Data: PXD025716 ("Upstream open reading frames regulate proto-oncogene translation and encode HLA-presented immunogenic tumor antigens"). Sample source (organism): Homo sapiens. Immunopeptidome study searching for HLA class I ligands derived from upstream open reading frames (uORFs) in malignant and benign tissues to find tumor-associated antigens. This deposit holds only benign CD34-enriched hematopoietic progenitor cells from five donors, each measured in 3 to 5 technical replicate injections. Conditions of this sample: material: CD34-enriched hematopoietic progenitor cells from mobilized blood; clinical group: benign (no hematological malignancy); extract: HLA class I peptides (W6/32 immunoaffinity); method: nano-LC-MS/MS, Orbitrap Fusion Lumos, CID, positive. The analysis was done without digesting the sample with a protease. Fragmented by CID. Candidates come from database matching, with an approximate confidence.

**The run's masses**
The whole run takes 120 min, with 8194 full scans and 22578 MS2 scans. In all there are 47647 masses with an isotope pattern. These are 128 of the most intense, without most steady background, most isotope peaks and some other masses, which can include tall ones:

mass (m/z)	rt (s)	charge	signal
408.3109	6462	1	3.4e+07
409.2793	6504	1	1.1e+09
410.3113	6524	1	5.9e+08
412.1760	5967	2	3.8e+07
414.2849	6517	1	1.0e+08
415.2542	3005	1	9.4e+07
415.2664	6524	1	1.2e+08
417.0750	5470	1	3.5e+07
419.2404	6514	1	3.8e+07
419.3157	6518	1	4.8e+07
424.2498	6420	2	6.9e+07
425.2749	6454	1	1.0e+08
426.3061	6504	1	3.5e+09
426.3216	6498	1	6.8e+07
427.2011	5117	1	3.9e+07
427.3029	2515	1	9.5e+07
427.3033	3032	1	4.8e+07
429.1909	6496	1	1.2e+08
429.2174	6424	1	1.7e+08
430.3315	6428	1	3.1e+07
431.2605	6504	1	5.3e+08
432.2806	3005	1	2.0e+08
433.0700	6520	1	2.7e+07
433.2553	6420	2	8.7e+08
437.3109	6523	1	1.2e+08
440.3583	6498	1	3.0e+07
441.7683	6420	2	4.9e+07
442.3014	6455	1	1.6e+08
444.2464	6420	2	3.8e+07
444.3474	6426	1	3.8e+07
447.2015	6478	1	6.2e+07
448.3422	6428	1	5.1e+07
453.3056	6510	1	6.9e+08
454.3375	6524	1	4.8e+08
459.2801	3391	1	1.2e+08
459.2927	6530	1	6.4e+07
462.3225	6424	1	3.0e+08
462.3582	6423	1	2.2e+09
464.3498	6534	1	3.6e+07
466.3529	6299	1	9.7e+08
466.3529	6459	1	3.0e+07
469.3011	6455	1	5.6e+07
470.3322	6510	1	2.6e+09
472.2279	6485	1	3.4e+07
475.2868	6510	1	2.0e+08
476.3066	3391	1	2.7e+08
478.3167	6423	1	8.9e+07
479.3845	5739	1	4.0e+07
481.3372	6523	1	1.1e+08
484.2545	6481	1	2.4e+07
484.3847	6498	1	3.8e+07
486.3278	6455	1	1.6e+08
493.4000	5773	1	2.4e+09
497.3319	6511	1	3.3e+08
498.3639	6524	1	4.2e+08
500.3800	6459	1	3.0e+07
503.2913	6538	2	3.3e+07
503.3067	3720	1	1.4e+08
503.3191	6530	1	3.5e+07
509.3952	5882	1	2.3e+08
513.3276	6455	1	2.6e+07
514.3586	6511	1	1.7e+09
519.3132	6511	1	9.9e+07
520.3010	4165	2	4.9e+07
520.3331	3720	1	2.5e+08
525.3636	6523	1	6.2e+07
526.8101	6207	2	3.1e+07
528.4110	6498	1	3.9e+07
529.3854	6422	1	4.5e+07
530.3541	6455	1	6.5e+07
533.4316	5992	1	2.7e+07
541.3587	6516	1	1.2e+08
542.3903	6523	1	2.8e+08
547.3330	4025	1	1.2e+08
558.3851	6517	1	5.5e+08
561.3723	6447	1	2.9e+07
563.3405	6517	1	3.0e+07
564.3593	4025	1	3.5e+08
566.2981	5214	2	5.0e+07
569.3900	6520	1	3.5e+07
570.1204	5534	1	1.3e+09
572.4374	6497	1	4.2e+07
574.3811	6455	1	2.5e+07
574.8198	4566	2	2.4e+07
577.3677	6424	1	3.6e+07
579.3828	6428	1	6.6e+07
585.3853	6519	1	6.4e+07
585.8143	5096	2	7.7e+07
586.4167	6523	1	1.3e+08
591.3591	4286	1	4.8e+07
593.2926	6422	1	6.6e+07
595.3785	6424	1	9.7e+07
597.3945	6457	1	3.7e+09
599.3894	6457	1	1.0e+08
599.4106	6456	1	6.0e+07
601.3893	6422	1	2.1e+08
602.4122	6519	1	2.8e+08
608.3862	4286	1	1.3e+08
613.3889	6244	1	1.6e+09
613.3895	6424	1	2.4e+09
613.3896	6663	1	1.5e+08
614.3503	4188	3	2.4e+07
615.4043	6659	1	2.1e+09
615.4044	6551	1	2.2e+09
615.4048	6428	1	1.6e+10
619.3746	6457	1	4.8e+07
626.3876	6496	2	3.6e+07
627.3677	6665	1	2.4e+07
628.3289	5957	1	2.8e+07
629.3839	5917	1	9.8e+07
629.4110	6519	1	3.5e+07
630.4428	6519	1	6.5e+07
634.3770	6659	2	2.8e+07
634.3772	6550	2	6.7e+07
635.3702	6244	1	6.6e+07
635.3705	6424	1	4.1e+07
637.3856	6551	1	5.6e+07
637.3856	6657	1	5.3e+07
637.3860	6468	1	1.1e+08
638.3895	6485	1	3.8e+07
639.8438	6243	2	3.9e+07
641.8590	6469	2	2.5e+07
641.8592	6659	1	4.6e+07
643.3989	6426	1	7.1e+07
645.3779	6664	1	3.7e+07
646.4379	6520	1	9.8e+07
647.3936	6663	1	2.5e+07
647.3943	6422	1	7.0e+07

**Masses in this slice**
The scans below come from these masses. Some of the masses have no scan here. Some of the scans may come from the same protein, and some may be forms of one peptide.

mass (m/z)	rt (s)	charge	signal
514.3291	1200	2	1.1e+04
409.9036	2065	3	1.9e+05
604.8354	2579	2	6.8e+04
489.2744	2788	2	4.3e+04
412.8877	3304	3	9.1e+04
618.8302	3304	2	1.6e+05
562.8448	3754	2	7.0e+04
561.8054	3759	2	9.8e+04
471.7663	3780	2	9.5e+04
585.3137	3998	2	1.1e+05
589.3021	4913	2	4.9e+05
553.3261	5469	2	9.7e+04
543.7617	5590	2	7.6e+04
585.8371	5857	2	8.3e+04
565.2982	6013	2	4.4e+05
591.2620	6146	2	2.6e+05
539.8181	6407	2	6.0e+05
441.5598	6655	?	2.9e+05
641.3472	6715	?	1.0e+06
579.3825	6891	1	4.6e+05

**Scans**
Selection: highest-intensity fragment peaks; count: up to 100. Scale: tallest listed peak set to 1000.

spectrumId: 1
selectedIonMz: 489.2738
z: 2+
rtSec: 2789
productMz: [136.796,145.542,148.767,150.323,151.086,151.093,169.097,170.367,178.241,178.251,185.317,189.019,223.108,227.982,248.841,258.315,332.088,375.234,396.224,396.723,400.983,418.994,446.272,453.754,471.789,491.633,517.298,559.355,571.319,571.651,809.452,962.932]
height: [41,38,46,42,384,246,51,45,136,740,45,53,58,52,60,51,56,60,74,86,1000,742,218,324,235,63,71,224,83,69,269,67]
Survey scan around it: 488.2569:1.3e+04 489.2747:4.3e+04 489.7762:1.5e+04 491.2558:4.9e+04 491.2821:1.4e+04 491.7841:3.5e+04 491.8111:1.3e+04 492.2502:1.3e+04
Matched peaks: y3 375.23; y4 446.27; y5 559.36; y7 809.45; y8(2+) 453.75; b2 169.10; y7-H2O(2+) 396.22; b2-H2O 151.09
Peptide: APSYLARSL, confident
Source protein: Protein salvador homolog 1 (SAV1, Q9H4B6)

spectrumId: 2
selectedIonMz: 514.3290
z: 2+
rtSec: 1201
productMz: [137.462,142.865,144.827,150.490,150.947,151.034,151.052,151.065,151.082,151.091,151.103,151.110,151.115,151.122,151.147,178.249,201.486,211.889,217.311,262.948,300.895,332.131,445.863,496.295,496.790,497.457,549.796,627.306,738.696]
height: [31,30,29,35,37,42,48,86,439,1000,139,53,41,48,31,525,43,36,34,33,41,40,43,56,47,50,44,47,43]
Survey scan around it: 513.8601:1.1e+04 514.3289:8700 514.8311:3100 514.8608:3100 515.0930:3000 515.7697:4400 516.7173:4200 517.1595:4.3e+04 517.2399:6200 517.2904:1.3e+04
Matched peaks: none
Peptide: no confident match

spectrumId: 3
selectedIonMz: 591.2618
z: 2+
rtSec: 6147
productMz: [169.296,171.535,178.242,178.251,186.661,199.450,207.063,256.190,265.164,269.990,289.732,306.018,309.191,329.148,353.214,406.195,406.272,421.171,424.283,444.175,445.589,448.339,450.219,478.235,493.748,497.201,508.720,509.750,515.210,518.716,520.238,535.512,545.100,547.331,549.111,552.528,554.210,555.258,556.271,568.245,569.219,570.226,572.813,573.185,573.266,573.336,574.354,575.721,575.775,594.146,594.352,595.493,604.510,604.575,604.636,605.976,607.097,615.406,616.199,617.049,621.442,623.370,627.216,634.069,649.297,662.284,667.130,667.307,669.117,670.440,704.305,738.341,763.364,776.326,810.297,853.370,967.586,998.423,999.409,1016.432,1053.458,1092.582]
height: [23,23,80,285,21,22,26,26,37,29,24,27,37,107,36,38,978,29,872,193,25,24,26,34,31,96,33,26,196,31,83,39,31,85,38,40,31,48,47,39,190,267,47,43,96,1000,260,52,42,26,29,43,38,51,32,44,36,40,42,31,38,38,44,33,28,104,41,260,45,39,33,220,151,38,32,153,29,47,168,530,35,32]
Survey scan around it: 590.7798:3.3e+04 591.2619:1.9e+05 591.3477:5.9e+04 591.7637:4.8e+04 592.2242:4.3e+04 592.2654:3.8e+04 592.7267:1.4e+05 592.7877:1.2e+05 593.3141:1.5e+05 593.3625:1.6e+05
Matched peaks: y2 329.15; y3 444.18; y4 515.21; y5 662.28; y6 776.33; b3 406.20; b4 520.24; b5 667.31; b6 738.34; b7 853.37; b8 1016.43; y4-H2O 497.20; b5-H2O 649.30; b8-H2O 998.42; b8-NH3 999.41
Peptide: EYLNFADYF, confident
Source protein: Coiled-coil domain-containing protein 82 (CCDC82, Q8N4S0)

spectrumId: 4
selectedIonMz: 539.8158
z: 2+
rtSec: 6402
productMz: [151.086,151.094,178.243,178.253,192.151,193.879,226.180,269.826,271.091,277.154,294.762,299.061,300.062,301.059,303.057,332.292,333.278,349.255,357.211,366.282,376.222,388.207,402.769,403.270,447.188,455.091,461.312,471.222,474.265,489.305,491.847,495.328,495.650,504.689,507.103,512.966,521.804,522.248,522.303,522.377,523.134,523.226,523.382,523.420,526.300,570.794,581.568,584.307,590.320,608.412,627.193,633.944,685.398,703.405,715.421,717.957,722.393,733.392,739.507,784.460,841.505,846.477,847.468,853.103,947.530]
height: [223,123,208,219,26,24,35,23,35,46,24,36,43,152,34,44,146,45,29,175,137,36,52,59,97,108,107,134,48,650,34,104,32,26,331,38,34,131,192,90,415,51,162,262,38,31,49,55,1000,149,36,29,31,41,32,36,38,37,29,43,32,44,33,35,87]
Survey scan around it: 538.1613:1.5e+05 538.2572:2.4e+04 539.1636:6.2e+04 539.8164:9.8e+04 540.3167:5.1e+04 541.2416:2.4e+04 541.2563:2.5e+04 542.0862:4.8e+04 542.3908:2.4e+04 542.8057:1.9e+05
Matched peaks: y5 590.32; y6 703.41; b2 277.15; b3 376.22; b4 489.31; b6 733.39; b7 846.48; b8 947.53; y6-H2O 685.40; y7-H2O 784.46; a4 461.31
Peptide: IYVLPM(ox)LTI, confident
Source protein: Leucine--tRNA ligase, cytoplasmic (LARS1, Q9P2J5)

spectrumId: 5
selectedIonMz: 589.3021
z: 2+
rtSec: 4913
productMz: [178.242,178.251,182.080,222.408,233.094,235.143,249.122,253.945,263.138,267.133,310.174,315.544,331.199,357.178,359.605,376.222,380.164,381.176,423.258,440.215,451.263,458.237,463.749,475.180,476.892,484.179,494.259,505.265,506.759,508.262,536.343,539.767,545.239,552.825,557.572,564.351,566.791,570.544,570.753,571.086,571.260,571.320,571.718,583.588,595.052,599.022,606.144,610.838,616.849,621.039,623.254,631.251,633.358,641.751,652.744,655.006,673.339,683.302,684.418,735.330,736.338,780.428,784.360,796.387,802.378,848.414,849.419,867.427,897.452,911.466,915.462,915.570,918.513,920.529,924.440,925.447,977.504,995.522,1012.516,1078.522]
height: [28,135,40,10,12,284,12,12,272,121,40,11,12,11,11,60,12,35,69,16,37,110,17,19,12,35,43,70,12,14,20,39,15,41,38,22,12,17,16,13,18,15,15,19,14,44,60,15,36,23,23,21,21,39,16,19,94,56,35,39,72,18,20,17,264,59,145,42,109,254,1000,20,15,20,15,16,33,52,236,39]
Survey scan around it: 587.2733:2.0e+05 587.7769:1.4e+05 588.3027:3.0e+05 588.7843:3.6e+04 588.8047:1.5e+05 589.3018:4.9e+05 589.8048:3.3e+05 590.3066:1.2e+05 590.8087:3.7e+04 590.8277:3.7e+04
Matched peaks: y2 267.13; y4 545.24; y5 673.34; y6 802.38; y7 915.46; y7(2+) 458.24; y8 1078.52; y8(2+) 539.77; b2 263.14; b3 376.22; b4 505.27; b5 633.36; b6 780.43; b7 911.47; b8 1012.52; b8(2+) 506.76; y2-H2O 249.12; y3-H2O 380.16; y6-H2O 784.36; y7-H2O 897.45; a2 235.14; int. MT 233.09
Peptide: VYLEKFMTF, confident
Source protein: Cohesin subunit SA-2 (STAG2, Q8N3U4)
Looks chimeric with: YYLNEIQSF, 2+, precursor 588.78. Ions: y3 381.18; b3 440.22; y4 494.26; b5 683.30; b6 796.39; b7 924.44

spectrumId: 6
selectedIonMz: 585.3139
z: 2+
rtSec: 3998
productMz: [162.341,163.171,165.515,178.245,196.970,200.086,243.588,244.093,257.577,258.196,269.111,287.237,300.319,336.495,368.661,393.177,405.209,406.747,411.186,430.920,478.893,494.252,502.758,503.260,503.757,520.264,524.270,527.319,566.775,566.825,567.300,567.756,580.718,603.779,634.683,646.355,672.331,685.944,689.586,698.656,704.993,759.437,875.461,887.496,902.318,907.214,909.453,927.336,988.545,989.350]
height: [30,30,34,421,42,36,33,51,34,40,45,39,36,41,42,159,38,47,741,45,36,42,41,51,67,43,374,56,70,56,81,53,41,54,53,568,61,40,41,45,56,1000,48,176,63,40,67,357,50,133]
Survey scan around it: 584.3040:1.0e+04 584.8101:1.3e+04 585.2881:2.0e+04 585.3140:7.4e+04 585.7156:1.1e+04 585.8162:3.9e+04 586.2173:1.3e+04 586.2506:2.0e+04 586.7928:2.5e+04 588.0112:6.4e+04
Matched peaks: y3 411.19; y4 524.27; b3 405.21; b5 646.36; b6 759.44; b7 887.50; b8 988.55; y3-H2O 393.18; y7-H2O 875.46
Peptide: IYQQIIQTY, confident
Source protein: Condensin-2 complex subunit G2 (NCAPG2, Q86XI2)

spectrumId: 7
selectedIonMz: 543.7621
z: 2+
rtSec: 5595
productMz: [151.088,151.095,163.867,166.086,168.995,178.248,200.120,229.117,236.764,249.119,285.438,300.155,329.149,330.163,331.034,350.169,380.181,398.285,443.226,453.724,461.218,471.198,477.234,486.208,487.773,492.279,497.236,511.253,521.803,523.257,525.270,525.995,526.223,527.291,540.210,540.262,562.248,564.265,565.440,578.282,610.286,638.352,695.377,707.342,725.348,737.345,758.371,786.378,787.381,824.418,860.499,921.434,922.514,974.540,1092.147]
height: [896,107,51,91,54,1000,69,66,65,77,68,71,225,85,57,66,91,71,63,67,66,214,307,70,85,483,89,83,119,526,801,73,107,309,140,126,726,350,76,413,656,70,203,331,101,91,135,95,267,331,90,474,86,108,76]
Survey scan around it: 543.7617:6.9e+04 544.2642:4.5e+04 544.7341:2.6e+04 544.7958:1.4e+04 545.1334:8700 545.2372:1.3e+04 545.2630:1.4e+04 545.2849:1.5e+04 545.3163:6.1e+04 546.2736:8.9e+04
Matched peaks: y1 166.09; y2 329.15; y4 525.27; b2 229.12; b3 300.16; b5 562.25; b7 758.37; b8 921.43
Peptide: VEADFPVYF, confident
Source protein: BBSome complex member BBS2 (BBS2, Q9BXC9)
Looks chimeric with: SEIFSPM(ox)LF, 2+, precursor 543.76. Ions: b3 330.16; b4 477.23; y4 523.26; b5 564.27; y5 610.29

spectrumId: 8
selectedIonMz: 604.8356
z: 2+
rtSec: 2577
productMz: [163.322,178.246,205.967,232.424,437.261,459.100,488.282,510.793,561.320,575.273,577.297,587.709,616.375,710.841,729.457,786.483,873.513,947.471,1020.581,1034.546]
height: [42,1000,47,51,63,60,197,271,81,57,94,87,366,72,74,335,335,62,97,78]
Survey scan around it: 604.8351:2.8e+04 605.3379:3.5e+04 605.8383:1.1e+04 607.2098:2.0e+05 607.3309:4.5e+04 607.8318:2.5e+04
Matched peaks: y4 488.28; y5 616.38; y6 729.46; y7 786.48; y8 873.51; y8(2+) 437.26; y9 1020.58; y9(2+) 510.79; y10(2+) 561.32; b10 1034.55; b6-H2O 575.27
Peptide: STFSGIKELAR, confident
Source protein: Cohesin subunit SA-2 (STAG2, Q8N3U4)

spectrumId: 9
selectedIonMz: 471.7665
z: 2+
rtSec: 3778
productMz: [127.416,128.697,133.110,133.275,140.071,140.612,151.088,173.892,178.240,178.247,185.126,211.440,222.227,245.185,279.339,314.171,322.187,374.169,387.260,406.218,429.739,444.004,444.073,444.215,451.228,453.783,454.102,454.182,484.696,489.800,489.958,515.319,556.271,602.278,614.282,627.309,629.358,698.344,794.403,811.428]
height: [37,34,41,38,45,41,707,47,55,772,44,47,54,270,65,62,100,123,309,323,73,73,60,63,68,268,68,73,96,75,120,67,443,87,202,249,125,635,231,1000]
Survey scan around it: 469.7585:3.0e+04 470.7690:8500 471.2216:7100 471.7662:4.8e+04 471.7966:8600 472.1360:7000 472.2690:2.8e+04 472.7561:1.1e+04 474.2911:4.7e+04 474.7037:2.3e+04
Matched peaks: y2 245.19; y4 387.26; y5 515.32; y6 629.36; b3 314.17; b5 556.27; b6 627.31; b7 698.34; b8 811.43; b8-NH3 794.40; int. AL 185.13
Peptide: AEINQAALL, confident
Source protein: Short transient receptor potential channel 4-associated protein (TRPC4AP, Q8TEL6)

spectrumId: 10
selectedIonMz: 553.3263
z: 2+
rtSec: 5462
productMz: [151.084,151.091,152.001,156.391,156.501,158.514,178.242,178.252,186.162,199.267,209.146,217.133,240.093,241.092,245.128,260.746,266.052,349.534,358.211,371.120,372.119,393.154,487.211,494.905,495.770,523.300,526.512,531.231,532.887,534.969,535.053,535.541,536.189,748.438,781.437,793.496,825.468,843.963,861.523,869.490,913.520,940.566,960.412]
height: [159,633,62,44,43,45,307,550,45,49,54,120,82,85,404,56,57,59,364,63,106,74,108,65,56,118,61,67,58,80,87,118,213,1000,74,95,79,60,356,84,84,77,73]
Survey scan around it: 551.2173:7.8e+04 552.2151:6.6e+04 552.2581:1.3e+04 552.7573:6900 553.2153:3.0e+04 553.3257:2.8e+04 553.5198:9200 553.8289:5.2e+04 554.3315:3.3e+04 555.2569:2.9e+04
Matched peaks: y6 748.44; y7 861.52; b2 245.13; b3 358.21; b7 793.50; b8 940.57; a2 217.13
Peptide: PFLPKPLFF, confident
Source protein: Ribosomal RNA processing protein 1 homolog B (RRP1B, Q14684)

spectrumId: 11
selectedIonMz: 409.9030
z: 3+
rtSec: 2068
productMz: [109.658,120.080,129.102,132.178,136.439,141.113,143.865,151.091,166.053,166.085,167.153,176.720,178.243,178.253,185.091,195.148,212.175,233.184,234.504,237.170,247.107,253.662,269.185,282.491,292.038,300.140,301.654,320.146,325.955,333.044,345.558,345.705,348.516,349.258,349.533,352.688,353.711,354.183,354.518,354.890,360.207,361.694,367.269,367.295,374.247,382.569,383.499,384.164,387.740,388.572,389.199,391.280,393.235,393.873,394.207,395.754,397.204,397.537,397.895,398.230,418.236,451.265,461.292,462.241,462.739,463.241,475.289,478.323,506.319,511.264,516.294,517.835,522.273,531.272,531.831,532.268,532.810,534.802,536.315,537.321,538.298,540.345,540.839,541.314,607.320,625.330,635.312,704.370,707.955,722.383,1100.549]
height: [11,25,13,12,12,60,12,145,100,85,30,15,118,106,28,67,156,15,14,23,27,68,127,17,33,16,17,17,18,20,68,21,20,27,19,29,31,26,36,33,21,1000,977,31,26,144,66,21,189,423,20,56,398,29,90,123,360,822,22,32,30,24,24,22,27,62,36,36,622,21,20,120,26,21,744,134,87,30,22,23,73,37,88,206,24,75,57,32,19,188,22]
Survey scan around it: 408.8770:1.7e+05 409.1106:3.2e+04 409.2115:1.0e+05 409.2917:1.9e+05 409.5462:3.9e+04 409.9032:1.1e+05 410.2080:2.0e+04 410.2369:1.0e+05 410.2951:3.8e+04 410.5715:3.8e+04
Matched peaks: y3 451.27; y4 538.30; y5 625.33; y6 722.38; y6(2+) 361.69; y7(2+) 418.24; b3 393.24; b4 506.32; b4(2+) 253.66; b6(2+) 345.71; y5-H2O 607.32; y6-H2O 704.37; y6-H2O(2+) 352.69; b2-NH3(2+) 120.08; a4 478.32
Peptide: RVHLPSSIYR, confident
Source protein: Helicase MOV-10 (MOV10, Q9HCE1)

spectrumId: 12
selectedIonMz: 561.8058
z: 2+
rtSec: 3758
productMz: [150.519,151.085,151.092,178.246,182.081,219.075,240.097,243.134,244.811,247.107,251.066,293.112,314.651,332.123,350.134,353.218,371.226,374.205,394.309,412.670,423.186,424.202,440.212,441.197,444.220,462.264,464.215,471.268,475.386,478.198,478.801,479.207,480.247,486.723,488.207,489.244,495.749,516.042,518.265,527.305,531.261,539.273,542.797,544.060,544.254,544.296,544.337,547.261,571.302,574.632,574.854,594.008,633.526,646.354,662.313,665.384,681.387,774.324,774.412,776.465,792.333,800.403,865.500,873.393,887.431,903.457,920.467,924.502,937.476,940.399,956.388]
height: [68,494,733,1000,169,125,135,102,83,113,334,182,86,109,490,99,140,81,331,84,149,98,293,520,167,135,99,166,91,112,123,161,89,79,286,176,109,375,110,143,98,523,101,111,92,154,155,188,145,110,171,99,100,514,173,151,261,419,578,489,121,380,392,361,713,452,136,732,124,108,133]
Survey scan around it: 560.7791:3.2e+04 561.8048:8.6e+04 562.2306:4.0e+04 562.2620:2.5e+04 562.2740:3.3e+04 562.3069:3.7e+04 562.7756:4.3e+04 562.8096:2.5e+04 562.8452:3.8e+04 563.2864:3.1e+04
Matched peaks: y1 182.08; y3 424.20; y5 665.38; y7 865.50; b5 571.30; b8(2+) 471.27; y2-H2O 293.11; b2-H2O 240.10; b4-H2O 440.21; b4-NH3 441.20; b6-H2O 681.39; b8-NH3 924.50; b8-H2O(2+) 462.26; int. KLE-H2O 353.22; int. KLE 371.23
Peptide: QESLIKLEY, confident
Source protein: Intermembrane lipid transfer protein VPS13D (VPS13D, Q5THJ4)

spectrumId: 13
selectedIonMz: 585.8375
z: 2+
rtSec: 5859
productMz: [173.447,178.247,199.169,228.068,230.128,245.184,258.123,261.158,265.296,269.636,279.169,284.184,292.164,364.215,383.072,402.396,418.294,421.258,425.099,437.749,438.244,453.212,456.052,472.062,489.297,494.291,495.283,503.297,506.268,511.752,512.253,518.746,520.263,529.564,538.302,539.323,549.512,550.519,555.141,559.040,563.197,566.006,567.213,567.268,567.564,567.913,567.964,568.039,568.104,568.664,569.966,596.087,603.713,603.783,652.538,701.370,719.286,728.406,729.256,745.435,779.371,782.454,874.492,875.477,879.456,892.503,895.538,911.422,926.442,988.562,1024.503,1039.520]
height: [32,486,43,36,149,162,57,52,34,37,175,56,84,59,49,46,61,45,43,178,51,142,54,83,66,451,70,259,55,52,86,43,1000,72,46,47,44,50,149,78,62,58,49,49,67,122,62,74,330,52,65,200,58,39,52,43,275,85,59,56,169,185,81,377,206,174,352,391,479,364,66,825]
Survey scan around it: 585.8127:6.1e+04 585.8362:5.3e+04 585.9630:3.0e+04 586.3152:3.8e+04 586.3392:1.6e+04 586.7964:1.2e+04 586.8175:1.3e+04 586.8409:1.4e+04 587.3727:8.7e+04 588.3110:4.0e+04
Matched peaks: y2 279.17; y4 539.32; y6 782.45; y7 895.54; b6 745.44; b7 892.50; b8(2+) 503.30; y2-H2O 261.16; b2-H2O 258.12; b6-NH3 728.41; b6-H2O(2+) 364.22; b7-H2O 874.49; b7-NH3 875.48; b7-H2O(2+) 437.75; b7-NH3(2+) 438.24; b8-NH3 988.56; b8-H2O(2+) 494.29
Peptide: QFLSRLFLF, confident
Source protein: E3 ubiquitin-protein ligase RNF185 (RNF185, Q96GF1)
Looks chimeric with: KYPENFFLL, 2+, precursor 585.81. Ions: y2 245.18; b2 292.16; b6 779.37; y7 879.46; b7 926.44; b8 1039.52

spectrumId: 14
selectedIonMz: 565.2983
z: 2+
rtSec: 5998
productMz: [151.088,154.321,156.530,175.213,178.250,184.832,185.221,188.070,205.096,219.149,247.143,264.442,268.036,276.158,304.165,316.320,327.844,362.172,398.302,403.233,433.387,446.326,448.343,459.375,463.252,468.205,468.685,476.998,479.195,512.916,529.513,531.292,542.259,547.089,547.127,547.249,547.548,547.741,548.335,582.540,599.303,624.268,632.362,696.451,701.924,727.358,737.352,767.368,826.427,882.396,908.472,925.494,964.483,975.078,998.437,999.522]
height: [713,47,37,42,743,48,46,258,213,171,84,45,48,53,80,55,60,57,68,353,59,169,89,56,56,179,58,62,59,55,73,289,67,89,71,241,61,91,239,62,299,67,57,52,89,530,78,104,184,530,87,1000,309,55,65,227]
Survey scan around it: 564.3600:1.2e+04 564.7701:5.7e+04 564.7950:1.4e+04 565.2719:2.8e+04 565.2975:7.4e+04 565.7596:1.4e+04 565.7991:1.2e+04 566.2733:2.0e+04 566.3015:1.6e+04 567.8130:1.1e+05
Matched peaks: y1 205.10; y2 304.17; y3 403.23; y4 531.29; b5 599.30; b6 727.36; b7 826.43; b8 925.49; b4-H2O 468.21; b8-NH3 908.47
Peptide: EENLLQVVW, confident
Source protein: Exocyst complex component 1 (EXOC1, Q9NV70)

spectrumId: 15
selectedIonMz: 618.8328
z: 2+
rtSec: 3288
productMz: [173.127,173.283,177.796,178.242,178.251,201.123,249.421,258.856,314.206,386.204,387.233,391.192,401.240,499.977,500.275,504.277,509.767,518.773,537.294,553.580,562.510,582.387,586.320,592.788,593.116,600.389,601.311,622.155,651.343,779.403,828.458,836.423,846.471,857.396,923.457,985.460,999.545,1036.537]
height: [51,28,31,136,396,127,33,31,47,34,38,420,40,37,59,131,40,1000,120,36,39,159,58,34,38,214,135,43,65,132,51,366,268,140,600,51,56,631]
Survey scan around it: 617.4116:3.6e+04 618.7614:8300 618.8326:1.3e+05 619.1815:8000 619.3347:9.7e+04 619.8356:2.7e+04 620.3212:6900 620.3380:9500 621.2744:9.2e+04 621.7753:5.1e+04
Matched peaks: y3 391.19; y4 504.28; y5 651.34; y6 779.40; y7 836.42; y8 923.46; y9 1036.54; y9(2+) 518.77; b2 201.12; b3 314.21; b4 401.24; b6 586.32; b8 846.47; y9-H2O(2+) 509.77; b8-H2O 828.46; a2 173.13; int. ISGQ 386.20
Peptide: TVISGQFLSER, confident
Source protein: 1-phosphatidylinositol 4,5-bisphosphate phosphodiesterase beta-2 (PLCB2, Q00722)

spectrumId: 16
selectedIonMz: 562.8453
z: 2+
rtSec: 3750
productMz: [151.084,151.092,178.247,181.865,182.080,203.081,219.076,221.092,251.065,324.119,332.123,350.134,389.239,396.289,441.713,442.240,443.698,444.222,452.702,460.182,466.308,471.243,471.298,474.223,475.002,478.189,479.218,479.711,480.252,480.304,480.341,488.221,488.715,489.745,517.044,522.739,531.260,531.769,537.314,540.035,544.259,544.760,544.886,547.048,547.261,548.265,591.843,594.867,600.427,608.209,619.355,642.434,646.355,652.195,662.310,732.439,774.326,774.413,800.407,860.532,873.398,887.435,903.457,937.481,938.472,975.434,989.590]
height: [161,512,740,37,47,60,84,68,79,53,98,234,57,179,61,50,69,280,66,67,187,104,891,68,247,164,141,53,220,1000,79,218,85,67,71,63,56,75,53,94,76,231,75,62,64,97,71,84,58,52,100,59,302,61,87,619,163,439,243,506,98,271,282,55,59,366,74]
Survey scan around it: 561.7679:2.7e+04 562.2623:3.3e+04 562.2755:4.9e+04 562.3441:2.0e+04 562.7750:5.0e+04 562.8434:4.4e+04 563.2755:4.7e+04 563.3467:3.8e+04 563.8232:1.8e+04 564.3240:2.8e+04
Matched peaks: b5 619.36; b6 732.44; b7 860.53; b8(2+) 480.30; b8-H2O(2+) 471.30
Peptide: RYISVLKVF, leaning
Source protein: Intermembrane lipid transfer protein VPS13D (VPS13D, Q5THJ4), if the peptide is right

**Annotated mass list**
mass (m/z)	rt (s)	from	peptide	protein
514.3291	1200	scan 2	unknown	-
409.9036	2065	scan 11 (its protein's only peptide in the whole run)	RVHLPSSIYR	MOV10 (rests on one peptide)
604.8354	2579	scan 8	STFSGIKELAR	STAG2
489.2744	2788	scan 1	APSYLARSL	SAV1
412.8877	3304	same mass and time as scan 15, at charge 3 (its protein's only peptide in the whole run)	TVISGQFLSER	PLCB2 (rests on one peptide)
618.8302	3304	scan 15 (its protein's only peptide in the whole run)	TVISGQFLSER	PLCB2 (rests on one peptide)
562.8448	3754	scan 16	RYISVLKVF (uncertain)	VPS13D, if the peptide is right
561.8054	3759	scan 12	QESLIKLEY	VPS13D
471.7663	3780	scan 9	AEINQAALL	TRPC4AP
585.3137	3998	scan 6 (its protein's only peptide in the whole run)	IYQQIIQTY	NCAPG2 (rests on one peptide)
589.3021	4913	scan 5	VYLEKFMTF	STAG2
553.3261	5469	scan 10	PFLPKPLFF	RRP1B
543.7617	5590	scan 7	VEADFPVYF	BBS2
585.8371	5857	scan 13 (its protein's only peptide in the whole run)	QFLSRLFLF	RNF185 (rests on one peptide)
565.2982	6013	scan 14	EENLLQVVW	EXOC1
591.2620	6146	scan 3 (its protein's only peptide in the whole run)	EYLNFADYF	CCDC82 (rests on one peptide)
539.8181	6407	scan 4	IYVLPM(ox)LTI	LARS1
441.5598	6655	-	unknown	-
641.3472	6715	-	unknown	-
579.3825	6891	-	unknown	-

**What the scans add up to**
- Scans 5 and 8: 2 peptides of Cohesin subunit SA-2 (STAG2, Q8N3U4). These scans cover residues 943-953 and 1020-1028 of its 1231 residues.